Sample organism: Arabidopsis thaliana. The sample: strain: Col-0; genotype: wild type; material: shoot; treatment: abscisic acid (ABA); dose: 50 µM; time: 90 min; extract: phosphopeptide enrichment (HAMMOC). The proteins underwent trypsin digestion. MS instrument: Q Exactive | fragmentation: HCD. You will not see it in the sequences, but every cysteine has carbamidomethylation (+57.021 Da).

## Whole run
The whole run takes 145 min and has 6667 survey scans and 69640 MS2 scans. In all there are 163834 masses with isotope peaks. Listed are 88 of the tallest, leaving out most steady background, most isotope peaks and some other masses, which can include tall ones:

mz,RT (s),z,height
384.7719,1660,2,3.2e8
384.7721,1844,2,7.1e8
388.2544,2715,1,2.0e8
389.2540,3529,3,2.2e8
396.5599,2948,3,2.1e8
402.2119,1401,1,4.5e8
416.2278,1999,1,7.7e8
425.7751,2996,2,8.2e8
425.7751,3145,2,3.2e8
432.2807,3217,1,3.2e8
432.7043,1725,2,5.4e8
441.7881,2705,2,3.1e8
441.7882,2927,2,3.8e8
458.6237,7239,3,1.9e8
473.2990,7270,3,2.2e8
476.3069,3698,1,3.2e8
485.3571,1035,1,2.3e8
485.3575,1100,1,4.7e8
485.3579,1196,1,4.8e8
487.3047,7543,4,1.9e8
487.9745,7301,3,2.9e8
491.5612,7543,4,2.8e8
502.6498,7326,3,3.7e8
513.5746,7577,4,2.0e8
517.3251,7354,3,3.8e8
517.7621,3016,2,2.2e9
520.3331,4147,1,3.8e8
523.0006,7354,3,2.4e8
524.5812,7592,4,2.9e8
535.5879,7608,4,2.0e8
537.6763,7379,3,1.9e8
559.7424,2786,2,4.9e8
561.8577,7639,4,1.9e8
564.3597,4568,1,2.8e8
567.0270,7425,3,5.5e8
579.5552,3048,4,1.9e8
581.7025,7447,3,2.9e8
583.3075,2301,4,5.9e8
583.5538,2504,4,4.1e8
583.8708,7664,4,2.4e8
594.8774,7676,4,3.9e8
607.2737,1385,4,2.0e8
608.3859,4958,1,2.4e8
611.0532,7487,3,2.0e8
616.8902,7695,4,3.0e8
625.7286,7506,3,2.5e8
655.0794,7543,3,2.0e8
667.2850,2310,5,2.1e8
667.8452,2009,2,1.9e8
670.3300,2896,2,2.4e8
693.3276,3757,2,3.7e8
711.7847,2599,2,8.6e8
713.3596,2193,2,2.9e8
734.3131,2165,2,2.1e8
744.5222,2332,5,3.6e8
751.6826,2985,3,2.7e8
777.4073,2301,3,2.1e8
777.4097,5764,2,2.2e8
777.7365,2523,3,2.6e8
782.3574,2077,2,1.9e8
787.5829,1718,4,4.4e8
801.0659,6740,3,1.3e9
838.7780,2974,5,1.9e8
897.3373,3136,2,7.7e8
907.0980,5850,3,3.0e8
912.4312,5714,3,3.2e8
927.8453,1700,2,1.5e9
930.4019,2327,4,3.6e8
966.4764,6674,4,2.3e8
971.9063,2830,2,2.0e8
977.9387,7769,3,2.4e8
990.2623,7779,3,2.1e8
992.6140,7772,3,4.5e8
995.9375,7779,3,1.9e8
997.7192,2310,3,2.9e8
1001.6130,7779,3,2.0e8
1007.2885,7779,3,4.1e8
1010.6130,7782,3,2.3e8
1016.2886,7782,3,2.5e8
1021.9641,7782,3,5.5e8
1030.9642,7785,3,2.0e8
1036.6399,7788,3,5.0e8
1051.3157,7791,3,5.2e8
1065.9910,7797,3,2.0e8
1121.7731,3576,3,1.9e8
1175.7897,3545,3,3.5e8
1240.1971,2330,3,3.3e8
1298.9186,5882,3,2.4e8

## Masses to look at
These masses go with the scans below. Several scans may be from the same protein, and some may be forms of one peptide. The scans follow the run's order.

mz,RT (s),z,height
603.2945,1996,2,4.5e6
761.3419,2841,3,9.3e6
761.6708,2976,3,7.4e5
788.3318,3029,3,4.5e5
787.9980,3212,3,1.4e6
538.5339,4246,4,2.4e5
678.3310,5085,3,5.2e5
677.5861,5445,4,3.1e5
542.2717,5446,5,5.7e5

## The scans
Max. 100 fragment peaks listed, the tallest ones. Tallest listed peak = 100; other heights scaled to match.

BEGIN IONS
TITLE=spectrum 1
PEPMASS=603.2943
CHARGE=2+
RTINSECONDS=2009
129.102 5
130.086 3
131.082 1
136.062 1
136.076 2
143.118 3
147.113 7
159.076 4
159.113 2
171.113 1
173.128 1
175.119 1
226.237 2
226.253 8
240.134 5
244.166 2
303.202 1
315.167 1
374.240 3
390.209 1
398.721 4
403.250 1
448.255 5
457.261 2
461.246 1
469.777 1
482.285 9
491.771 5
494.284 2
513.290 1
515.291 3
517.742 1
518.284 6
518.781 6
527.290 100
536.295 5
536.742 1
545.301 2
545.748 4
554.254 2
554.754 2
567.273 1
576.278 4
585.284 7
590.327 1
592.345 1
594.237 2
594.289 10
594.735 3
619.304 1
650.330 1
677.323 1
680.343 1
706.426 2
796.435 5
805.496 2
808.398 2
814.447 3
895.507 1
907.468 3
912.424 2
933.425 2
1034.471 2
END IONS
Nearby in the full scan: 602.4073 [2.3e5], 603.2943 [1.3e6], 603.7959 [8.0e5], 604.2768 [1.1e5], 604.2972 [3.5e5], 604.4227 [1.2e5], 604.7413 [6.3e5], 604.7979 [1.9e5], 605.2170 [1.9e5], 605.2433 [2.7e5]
Fragment annotation: none made
Candidate: unassigned

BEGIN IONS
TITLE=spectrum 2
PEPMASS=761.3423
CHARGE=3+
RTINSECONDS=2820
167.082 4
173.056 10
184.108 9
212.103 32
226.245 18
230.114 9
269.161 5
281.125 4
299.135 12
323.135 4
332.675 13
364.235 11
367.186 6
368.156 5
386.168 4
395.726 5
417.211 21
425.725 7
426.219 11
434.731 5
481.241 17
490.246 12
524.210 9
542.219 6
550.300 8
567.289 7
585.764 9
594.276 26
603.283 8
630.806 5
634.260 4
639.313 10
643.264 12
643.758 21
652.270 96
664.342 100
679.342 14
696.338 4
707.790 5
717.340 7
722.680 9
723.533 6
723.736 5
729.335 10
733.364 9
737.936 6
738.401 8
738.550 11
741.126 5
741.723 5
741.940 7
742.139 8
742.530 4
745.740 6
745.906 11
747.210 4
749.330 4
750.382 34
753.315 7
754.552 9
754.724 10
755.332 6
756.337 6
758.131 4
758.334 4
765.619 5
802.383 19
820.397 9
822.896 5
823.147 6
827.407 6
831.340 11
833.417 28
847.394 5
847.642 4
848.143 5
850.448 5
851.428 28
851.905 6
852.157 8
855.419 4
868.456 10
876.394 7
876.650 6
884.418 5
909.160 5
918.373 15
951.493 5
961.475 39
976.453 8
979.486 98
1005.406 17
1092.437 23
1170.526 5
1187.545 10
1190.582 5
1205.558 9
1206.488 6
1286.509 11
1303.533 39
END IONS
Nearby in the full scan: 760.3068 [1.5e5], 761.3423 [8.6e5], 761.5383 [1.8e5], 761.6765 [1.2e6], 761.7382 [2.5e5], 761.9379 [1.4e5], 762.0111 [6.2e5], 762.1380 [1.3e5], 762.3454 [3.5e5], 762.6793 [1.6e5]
Fragment annotation:
184.108  internal-PN-CO
212.103  internal-PN
230.114  internal-TQ
269.161  y(2)
281.125  internal-PNS-H2O
299.135  internal-PNS
332.675  y(6)++
364.235  b(3)
367.186  y(7)-H3PO4++
386.168  internal-PNSS
417.211  b(8)-H2O++
426.219  b(8)++
481.241  b(9)-H2O++
490.246  b(9)++
550.300  b(5)
567.289  y(5)
603.283  y(12)-H3PO4++
639.313  b(12)++
643.264  y(12)-H2O++
643.758  y(12)-NH3++
652.270  y(12)++
664.342  y(6)
679.342  b(6)
707.790  y(13)-NH3++
717.340  b(14)-H2O++
733.364  y(7)-H3PO4
750.382  b(7)
755.332  precursor-H2O+++
820.397  y(8)-H3PO4
831.340  y(7)
833.417  b(8)-H2O
851.428  b(8)
918.373  y(8)
951.493  a(9)
961.475  b(9)-H2O
979.486  b(9)
1005.406  y(9)
1092.437  y(10)
1190.582  b(11)
1205.558  y(12)-H3PO4
1206.488  y(11)
1286.509  y(12)-NH3
1303.533  y(12)
Candidate: LLHGEEATQPNSSSS(+79.97)PPNSHL (prob. 98%)

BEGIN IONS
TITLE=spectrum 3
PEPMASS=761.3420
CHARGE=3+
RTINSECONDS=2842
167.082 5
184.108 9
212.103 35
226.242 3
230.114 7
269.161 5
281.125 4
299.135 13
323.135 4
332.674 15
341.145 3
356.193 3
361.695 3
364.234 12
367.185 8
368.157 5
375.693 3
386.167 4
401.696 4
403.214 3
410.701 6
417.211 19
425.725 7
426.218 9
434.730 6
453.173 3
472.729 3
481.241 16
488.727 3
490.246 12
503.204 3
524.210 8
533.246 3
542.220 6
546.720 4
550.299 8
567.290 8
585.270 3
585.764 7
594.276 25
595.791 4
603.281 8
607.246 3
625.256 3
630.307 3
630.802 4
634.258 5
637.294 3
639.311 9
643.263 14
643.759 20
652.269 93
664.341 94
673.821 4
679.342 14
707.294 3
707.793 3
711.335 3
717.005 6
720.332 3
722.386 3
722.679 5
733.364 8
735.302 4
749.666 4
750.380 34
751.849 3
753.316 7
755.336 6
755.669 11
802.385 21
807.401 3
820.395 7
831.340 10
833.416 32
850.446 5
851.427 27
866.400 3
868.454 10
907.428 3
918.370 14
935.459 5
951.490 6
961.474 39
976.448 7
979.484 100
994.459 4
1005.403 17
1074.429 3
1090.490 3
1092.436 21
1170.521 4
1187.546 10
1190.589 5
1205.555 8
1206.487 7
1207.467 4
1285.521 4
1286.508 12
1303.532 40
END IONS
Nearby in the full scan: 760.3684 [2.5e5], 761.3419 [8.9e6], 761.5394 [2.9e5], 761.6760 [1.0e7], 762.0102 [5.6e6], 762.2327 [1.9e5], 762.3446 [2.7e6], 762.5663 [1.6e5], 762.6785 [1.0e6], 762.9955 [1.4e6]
Same precursor as scan 2 and at about the same time. The peaks in common include that scan's y(6)++, y(7), y(8), y(9), y(10), y(11), y(12) and y(12)++.
Fragment annotation:
184.108  internal-PN-CO
212.103  internal-PN
230.114  internal-TQ
269.161  y(2)
281.125  internal-PNS-H2O
299.135  internal-PNS
332.674  y(6)++
356.193  y(3)
364.234  b(3)
367.185  y(7)-H3PO4++
375.693  b(7)++
386.167  internal-PNSS
410.701  y(8)-H3PO4++
417.211  b(8)-H2O++
426.218  b(8)++
453.173  internal-HGEE
481.241  b(9)-H2O++
490.246  b(9)++
503.204  y(9)++
533.246  internal-PPNSH
546.720  y(10)++
550.299  b(5)
567.290  y(5)
595.791  b(11)++
603.281  y(12)-H3PO4++
630.307  b(12)-H2O++
630.802  b(12)-NH3++
639.311  b(12)++
643.263  y(12)-H2O++
643.759  y(12)-NH3++
652.269  y(12)++
664.341  y(6)
673.821  b(13)-H2O++
679.342  b(6)
707.294  y(13)-H2O++
707.793  y(13)-H2O++ isotope
722.386  a(7)
733.364  y(7)-H3PO4
750.380  b(7)
755.336  precursor-H2O+++
755.669  precursor-NH3+++
820.395  y(8)-H3PO4
831.340  y(7)
833.416  b(8)-H2O
851.427  b(8)
907.428  y(9)-H3PO4
918.370  y(8)
951.490  a(9)
961.474  b(9)-H2O
979.484  b(9)
994.459  y(10)-H3PO4
1005.403  y(9)
1074.429  y(10)-H2O
1092.436  y(10)
1190.589  b(11)
1205.555  y(12)-H3PO4
1206.487  y(11)
1285.521  y(12)-H2O
1286.508  y(12)-NH3
1303.532  y(12)
Candidate: LLHGEEATQPNSSSS(+79.97)PPNSHL (prob. 99%)

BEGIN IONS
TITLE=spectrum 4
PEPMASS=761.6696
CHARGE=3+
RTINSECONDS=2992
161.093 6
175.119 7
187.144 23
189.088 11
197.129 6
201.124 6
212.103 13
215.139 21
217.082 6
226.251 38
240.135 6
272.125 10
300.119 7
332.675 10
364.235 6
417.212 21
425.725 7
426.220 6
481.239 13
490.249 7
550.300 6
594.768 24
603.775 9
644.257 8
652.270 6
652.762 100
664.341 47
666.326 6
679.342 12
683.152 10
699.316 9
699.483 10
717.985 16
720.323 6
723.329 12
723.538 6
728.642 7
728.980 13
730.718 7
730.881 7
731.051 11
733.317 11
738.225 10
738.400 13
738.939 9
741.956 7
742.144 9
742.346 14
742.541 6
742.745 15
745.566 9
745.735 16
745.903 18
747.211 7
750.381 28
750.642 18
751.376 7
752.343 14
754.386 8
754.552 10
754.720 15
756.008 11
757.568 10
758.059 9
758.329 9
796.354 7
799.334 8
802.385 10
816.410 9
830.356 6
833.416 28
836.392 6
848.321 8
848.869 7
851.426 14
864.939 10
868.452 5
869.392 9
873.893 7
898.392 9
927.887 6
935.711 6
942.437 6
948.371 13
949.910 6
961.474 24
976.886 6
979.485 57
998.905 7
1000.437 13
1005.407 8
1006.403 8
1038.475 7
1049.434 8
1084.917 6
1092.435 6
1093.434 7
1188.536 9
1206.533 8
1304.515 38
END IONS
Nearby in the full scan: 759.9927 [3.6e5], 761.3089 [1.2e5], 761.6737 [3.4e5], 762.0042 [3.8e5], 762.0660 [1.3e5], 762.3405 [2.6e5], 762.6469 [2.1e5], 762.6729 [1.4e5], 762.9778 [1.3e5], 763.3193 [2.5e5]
Relative to scan 2, the neutral mass is about 0.98 Da heavier. Recurring here: that scan's b(8), b(8)++, b(9), b(9)++, y(6), y(6)++, y(9) and y(10). Moved by the same mass, divided by the ion's charge: that scan's y(12) to 1304.515, y(12)++ to 652.762.
Fragment annotation:
272.125  internal-SSP
300.119  internal-PN(+0.98)S
332.675  y(6)++
364.235  b(3)
417.212  b(8)-H2O++
426.220  b(8)++
481.239  b(9)-H2O++
490.249  b(9)++
550.300  b(5)
603.775  y(12)-H3PO4++
652.762  y(12)++
664.341  y(6)
679.342  b(6)
750.381  b(7)
751.376  y(7)
833.416  b(8)-H2O
851.426  b(8)
898.392  b(17)-H2O++
961.474  b(9)-H2O
979.485  b(9)
1005.407  y(9)
1006.403  y(9) isotope
1092.435  y(10)
1093.434  y(10) isotope
1206.533  y(12)-H3PO4
1304.515  y(12)
Candidate: LLHGEEATQPN(+0.98)SS(+79.97)SSPPNSHL (prob. 90%)

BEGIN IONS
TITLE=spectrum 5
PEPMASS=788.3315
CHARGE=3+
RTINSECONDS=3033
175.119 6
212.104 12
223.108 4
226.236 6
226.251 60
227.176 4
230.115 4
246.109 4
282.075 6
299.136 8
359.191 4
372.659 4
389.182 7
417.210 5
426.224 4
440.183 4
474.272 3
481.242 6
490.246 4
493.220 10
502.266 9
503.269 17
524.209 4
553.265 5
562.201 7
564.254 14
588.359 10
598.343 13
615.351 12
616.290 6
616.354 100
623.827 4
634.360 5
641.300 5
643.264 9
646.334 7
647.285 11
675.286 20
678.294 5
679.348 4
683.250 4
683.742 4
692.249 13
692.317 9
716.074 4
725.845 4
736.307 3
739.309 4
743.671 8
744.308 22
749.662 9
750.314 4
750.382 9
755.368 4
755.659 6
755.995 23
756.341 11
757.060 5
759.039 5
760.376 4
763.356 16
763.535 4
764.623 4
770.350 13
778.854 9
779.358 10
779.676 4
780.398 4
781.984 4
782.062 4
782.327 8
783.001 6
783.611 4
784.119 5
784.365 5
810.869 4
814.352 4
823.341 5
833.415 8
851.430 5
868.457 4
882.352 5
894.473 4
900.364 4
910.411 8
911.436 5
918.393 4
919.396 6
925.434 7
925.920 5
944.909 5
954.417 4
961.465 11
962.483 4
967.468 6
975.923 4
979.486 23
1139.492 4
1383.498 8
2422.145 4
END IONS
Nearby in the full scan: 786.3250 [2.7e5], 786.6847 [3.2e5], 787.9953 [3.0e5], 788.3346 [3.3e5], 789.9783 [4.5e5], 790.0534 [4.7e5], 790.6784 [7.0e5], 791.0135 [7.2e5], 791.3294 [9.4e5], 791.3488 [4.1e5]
Fragment annotation:
227.176  b(2)
299.136  internal-PNS
372.659  y(6)++
417.210  b(8)-H2O++
426.224  b(8)++
481.242  b(9)-H2O++
490.246  b(9)++
643.264  y(12)-H3PO4++
646.334  y(6)-H3PO4
679.348  b(6)
683.250  y(12)-H2O++
683.742  y(12)-NH3++
692.249  y(12)++
744.308  y(6)
750.382  b(7)
781.984  precursor-H2O+++
782.327  precursor-NH3+++
833.415  b(8)-H2O
851.430  b(8)
900.364  y(8)-H3PO4
961.465  b(9)-H2O
979.486  b(9)
1383.498  y(12)
Candidate: LLHGEEATQPNSSSS(+79.97)PPNS(+79.97)HL with an M+1 precursor (prob. 50%); LLHGEEATQPNSSS(+79.97)SPPNS(+79.97)HL with an M+1 precursor (prob. 25%); LLHGEEATQPNSS(+79.97)SSPPNS(+79.97)HL with an M+1 precursor (prob. 5%); LLHGEEATQPNS(+79.97)SSSPPNS(+79.97)HL with an M+1 precursor (prob. 5%)

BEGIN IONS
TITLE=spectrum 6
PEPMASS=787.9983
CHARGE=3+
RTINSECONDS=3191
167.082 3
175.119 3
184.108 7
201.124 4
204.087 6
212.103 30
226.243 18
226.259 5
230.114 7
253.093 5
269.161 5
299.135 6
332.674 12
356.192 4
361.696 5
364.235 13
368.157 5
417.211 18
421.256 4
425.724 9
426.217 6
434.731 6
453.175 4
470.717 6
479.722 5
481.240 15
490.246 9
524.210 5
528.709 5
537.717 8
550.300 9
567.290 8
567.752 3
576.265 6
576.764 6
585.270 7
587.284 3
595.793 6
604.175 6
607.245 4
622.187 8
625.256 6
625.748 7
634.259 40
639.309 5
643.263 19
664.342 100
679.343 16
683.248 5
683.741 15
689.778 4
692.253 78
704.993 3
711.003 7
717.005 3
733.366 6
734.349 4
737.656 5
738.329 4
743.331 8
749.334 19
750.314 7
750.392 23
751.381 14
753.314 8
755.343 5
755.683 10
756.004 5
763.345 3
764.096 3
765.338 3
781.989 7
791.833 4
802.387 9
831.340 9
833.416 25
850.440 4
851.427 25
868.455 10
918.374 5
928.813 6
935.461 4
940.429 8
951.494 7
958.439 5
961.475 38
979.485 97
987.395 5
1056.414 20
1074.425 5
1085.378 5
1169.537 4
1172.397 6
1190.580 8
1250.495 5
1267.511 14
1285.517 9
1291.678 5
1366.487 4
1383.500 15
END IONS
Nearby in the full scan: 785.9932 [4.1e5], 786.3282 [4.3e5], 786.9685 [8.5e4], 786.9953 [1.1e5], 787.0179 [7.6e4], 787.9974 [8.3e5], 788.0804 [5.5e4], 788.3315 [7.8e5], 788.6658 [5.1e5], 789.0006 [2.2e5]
Compared with scan 2, this peptide measures about 79.97 Da heavier. The peaks in common include scan 2's b(11), b(12)++, y(2), y(5), y(6), y(6)++, y(7) and y(8). Shifted by that mass, divided by the ion's charge: that scan's y(9) to 1085.378, y(10) to 1172.397, y(12) to 1383.500, y(12)++ to 692.253.
Fragment annotation:
184.108  internal-PN-CO
212.103  internal-PN
230.114  internal-TQ
269.161  y(2)
299.135  internal-PNS
332.674  y(6)++
356.192  y(3)
364.235  b(3)
417.211  b(8)-H2O++
421.256  b(4)
426.217  b(8)++
453.175  internal-HGEE
481.240  b(9)-H2O++
490.246  b(9)++
537.717  y(10)-H3PO4++
550.300  b(5)
567.290  y(5)
587.284  b(11)-NH3++
595.793  b(11)++
639.309  b(12)++
643.263  y(12)-H3PO4++
664.342  y(6)
679.343  b(6)
683.248  y(12)-H2O++
683.741  y(12)-NH3++
692.253  y(12)++
733.366  y(7)-H3PO4
755.343  precursor-H3PO4+++
755.683  precursor-H3PO4+++ isotope
781.989  precursor-H2O+++
831.340  y(7)
833.416  b(8)-H2O
851.427  b(8)
918.374  y(8)
951.494  a(9)
961.475  b(9)-H2O
979.485  b(9)
987.395  y(9)-H3PO4
1074.425  y(10)-H3PO4
1085.378  y(9)
1172.397  y(10)
1190.580  b(11)
1285.517  y(12)-H3PO4
1383.500  y(12)
Candidate: LLHGEEATQPNSS(+79.97)SS(+79.97)PPNSHL (prob. 80%); LLHGEEATQPNSS(+79.97)S(+79.97)SPPNSHL (prob. 10%)

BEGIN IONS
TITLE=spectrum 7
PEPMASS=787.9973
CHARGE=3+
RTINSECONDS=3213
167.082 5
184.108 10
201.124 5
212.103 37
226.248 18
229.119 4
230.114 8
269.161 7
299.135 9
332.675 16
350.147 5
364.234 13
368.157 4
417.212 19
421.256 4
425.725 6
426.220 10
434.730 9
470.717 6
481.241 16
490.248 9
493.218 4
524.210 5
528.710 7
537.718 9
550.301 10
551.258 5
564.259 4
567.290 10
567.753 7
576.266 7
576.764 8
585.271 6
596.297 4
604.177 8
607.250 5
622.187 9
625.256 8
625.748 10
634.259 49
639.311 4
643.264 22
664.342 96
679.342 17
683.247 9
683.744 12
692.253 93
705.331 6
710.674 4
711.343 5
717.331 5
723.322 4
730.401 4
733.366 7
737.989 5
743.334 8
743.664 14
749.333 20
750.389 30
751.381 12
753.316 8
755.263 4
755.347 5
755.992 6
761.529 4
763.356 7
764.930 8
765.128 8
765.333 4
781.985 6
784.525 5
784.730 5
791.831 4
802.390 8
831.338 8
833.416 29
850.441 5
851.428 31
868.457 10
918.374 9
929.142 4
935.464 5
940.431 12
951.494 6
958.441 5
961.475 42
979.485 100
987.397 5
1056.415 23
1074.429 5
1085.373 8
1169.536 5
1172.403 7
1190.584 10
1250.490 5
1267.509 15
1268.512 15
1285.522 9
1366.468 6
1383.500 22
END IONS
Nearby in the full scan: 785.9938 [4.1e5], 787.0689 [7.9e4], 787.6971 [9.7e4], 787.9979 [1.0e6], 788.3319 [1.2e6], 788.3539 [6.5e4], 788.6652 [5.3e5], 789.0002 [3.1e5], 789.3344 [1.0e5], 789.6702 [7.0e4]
Compared with scan 2, the neutral mass is about 79.96 Da heavier. The peaks in common include scan 2's b(11), b(12)++, y(2), y(5), y(6), y(6)++, y(7) and y(8). Moved by the same mass, divided by the ion's charge: scan 2's y(9) to 1085.373, y(10) to 1172.403, y(12) to 1383.500, y(12)++ to 692.253.
Fragment annotation:
184.108  internal-PN-CO
212.103  internal-PN
230.114  internal-TQ
269.161  y(2)
299.135  internal-PNS
332.675  y(6)++
364.234  b(3)
417.212  b(8)-H2O++
421.256  b(4)
426.220  b(8)++
481.241  b(9)-H2O++
490.248  b(9)++
537.718  y(10)-H3PO4++
550.301  b(5)
567.290  y(5)
639.311  b(12)++
643.264  y(12)-H3PO4++
664.342  y(6)
679.342  b(6)
683.247  y(12)-H2O++
683.744  y(12)-NH3++
692.253  y(12)++
717.331  b(14)-H3PO4++
733.366  y(7)-H3PO4
831.338  y(7)
833.416  b(8)-H2O
851.428  b(8)
918.374  y(8)
951.494  a(9)
961.475  b(9)-H2O
979.485  b(9)
987.397  y(9)-H3PO4
1074.429  y(10)-H3PO4
1085.373  y(9)
1172.403  y(10)
1190.584  b(11)
1285.522  y(12)-H3PO4
1366.468  y(12)-NH3
1383.500  y(12)
Candidate: LLHGEEATQPNSS(+79.97)SS(+79.97)PPNSHL (prob. 90%); LLHGEEATQPNSS(+79.97)S(+79.97)SPPNSHL (prob. 5%)

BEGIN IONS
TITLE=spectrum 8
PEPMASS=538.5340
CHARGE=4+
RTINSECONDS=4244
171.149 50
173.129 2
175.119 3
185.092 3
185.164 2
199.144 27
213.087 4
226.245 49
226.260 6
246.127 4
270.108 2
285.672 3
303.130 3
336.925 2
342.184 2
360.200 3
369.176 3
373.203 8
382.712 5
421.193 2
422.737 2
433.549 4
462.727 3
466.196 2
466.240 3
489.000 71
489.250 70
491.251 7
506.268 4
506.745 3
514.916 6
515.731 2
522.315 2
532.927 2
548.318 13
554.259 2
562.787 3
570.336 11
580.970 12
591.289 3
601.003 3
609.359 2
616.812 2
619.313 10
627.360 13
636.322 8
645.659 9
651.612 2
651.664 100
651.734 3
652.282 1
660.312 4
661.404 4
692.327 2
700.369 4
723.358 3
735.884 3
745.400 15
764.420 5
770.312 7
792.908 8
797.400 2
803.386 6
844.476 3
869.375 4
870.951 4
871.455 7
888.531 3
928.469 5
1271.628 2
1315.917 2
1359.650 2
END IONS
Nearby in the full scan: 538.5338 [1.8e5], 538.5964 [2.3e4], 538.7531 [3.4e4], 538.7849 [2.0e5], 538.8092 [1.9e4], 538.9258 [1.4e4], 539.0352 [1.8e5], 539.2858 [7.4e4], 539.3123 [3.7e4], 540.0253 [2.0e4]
Fragment annotation:
171.149  a(2)
175.119  y(1)
185.092  internal-PD-CO
199.144  b(2)
213.087  internal-PD
270.108  internal-PDG
285.672  y(5)++
360.200  y(3)
369.176  internal-VPDG
382.712  y(7)++
462.727  y(8)++
489.000  y(18)++++
489.250  y(18)++++ isotope
554.259  internal-PDGVNA
562.787  y(10)++
570.336  y(5)
580.970  y(16)+++
619.313  y(17)+++
627.360  y(6)
636.322  y(11)++
651.664  y(18)+++
700.369  y(12)++
735.884  y(13)++
764.420  y(7)
792.908  y(14)++
870.951  y(16)++
871.455  y(16)++ isotope
928.469  y(17)++
1271.628  y(11)
Candidate: VVPDGVNAKFLSCHGPLANR (prob. 99%)

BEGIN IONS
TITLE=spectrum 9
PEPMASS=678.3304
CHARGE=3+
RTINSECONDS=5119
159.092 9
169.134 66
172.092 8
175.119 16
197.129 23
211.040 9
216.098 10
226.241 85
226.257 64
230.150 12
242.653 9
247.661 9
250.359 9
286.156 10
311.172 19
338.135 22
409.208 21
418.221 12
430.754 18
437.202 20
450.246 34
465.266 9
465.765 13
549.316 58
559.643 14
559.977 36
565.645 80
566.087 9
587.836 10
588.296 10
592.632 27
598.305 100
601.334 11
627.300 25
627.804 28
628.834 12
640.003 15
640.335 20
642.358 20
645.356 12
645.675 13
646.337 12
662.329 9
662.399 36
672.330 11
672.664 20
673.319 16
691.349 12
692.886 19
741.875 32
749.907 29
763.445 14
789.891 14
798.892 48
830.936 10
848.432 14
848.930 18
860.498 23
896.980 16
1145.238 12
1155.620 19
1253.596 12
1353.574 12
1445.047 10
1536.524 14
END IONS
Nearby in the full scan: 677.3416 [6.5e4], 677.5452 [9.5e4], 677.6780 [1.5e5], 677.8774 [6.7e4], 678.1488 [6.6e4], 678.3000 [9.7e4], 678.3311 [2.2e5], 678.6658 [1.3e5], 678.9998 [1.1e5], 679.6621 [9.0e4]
Fragment annotation:
175.119  y(1)
311.172  internal-PVN
338.135  b(3)
409.208  a(4)
430.754  y(7)++
437.202  b(4)
450.246  y(3)
465.266  y(8)-H3PO4++
549.316  y(4)
598.305  y(15)+++
627.300  y(10)++
627.804  y(10)++ isotope
642.358  y(11)-H3PO4++
645.675  precursor-H3PO4+++
662.399  y(5)
672.330  precursor-H2O+++
672.664  precursor-H2O+++ isotope
691.349  y(11)++
692.886  y(12)-H3PO4++
741.875  y(12)++
749.907  y(13)-H3PO4++
763.445  y(6)
789.891  y(13)-H2O++
798.892  y(13)++
848.432  y(14)++
848.930  y(14)++ isotope
860.498  y(7)
1155.620  y(10)-H3PO4
1253.596  y(10)
1353.574  b(12)-H2O
Candidate: (-17.03)-QEPVNTKPES(+79.97)PTLVFQR (prob. 99%)

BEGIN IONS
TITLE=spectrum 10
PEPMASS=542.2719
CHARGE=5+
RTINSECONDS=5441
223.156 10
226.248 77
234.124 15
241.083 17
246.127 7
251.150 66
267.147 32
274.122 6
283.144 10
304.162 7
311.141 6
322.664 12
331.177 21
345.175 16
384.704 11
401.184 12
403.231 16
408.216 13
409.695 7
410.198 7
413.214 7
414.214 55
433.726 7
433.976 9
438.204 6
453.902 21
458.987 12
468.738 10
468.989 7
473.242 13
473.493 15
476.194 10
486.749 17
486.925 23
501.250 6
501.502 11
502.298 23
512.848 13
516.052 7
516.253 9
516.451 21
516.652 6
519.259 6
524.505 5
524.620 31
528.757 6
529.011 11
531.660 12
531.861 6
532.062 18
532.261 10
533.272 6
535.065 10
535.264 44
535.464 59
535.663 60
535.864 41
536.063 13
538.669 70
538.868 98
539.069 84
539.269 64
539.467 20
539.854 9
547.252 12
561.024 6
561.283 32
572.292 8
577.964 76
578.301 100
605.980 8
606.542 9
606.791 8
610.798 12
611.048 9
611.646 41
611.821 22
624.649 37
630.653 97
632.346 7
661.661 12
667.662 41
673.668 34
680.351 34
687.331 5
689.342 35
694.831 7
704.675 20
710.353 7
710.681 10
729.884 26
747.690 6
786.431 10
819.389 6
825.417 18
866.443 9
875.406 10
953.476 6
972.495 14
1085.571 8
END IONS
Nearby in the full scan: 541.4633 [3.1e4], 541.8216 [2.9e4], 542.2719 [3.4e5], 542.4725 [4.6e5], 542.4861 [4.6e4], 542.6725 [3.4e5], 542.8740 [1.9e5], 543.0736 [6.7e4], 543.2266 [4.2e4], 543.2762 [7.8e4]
Fragment annotation:
223.156  a(2)
246.127  internal-CI-CO
251.150  b(2)
274.122  internal-CI
283.144  internal-YF-CO
304.162  y(2)
311.141  internal-YF
345.175  b(5)++
384.704  y(6)++
401.184  b(6)-NH3++
403.231  y(3)
408.216  y(10)+++
409.695  b(6)++
410.198  b(6)++ isotope
413.214  y(7)++
414.214  b(3)
438.204  b(7)++
453.902  y(11)+++
486.749  y(8)++
486.925  y(12)+++
502.298  y(4)
524.620  y(13)+++
538.669  precursor-H2O^5
538.868  precursor-NH3^5
539.069  precursor-NH3^5 isotope
539.269  precursor-NH3^5 2nd isotope
539.467  precursor-NH3^5 3rd isotope
561.283  b(4)
577.964  y(14)+++
578.301  y(14)+++ isotope
611.646  y(15)+++
611.821  y(10)++
630.653  y(16)+++
673.668  y(17)+++
680.351  y(11)++
689.342  b(5)
729.884  y(12)++
786.431  y(13)++
825.417  y(7)
866.443  y(14)++
875.406  b(7)
972.495  y(8)
1085.571  y(9)
Candidate: LHYFQEGTCIVHHLFGHEVVER (prob. 99%)

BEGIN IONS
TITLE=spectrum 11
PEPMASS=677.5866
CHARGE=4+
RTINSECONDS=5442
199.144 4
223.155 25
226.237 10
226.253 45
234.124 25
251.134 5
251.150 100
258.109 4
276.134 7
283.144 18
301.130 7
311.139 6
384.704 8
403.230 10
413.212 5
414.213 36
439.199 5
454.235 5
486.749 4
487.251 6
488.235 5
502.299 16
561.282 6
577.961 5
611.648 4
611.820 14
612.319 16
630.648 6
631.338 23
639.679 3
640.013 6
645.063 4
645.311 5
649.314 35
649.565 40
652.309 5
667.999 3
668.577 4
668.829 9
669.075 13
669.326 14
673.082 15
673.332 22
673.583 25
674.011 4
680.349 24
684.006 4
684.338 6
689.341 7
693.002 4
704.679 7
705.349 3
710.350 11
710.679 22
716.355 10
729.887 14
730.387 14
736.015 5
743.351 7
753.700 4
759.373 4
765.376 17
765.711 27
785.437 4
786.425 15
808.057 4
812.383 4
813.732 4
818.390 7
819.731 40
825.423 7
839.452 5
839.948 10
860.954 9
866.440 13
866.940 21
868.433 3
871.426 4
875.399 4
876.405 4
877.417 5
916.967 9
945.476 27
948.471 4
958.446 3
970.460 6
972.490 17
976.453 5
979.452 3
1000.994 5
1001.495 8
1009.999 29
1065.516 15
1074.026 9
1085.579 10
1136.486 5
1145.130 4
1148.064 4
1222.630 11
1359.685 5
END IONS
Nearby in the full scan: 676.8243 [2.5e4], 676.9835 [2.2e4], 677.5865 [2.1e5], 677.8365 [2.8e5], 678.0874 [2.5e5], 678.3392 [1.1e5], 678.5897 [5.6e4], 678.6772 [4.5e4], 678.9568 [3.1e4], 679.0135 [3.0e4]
The same neutral mass as scan 10, in a different charge state and at about the same time. The peaks in common include that scan's y(10)++, y(11)++, y(12)++, y(13)++, y(14)++, y(14)+++, y(15)+++ and y(16)+++.
Fragment annotation:
199.144  internal-VV
223.155  a(2)
251.150  b(2)
258.109  internal-QE
276.134  internal-FQ
283.144  internal-YF-CO
301.130  internal-HY
311.139  internal-YF
384.704  y(6)++
403.230  y(3)
413.212  y(7)++
414.213  b(3)
439.199  internal-YFQ
486.749  y(8)++
502.299  y(4)
561.282  b(4)
577.961  y(14)+++
611.648  y(15)+++
611.820  y(10)++
612.319  y(10)++ isotope
630.648  y(16)+++
631.338  y(5)
649.314  y(21)++++
649.565  y(21)++++ isotope
673.082  precursor-H2O++++
673.332  precursor-NH3++++
673.583  precursor-NH3++++ isotope
680.349  y(11)++
689.341  b(5)
693.002  b(17)+++
716.355  y(18)+++
729.887  y(12)++
730.387  y(12)++ isotope
736.015  b(18)+++
743.351  b(12)++
765.376  y(19)+++
765.711  y(19)+++ isotope
786.425  y(13)++
818.390  b(6)
819.731  y(20)+++
825.423  y(7)
866.440  y(14)++
866.940  y(14)++ isotope
875.399  b(7)
916.967  y(15)++
945.476  y(16)++
958.446  b(8)-H2O
970.460  b(16)++
972.490  y(8)
976.453  b(8)
1000.994  y(17)-H2O++
1001.495  y(17)-NH3++
1009.999  y(17)++
1065.516  y(18)-NH3++
1074.026  y(18)++
1085.579  y(9)
1136.486  b(9)
1222.630  y(10)
1359.685  y(11)
Candidate: LHYFQEGTCIVHHLFGHEVVER (prob. 99%)

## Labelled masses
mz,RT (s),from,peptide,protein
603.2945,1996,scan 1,unknown,-
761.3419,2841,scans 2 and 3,LLHGEEATQPNSSSS(+79.97)PPNSHL,TCP10
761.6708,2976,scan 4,LLHGEEATQPN(+0.98)SS(+79.97)SSPPNSHL,TCP10
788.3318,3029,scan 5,LLHGEEATQPNSSSS(+79.97)PPNS(+79.97)HL with an M+1 precursor (site uncertain),TCP10
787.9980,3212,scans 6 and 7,LLHGEEATQPNSS(+79.97)SS(+79.97)PPNSHL (site uncertain),TCP10
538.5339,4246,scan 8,VVPDGVNAKFLSCHGPLANR,RPL10A
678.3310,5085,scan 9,(-17.03)-QEPVNTKPES(+79.97)PTLVFQR,TCP10
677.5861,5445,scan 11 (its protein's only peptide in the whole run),LHYFQEGTCIVHHLFGHEVVER,QS (rests on one peptide)
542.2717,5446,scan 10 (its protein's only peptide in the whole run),LHYFQEGTCIVHHLFGHEVVER,QS (rests on one peptide)

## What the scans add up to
- Scans 2, 3, 4, 5, 6, 7 and 9: 2 peptides of Transcription factor TCP10 (TCP10, O82277). These scans cover residues 99-115 and 341-361 of its 361 residues.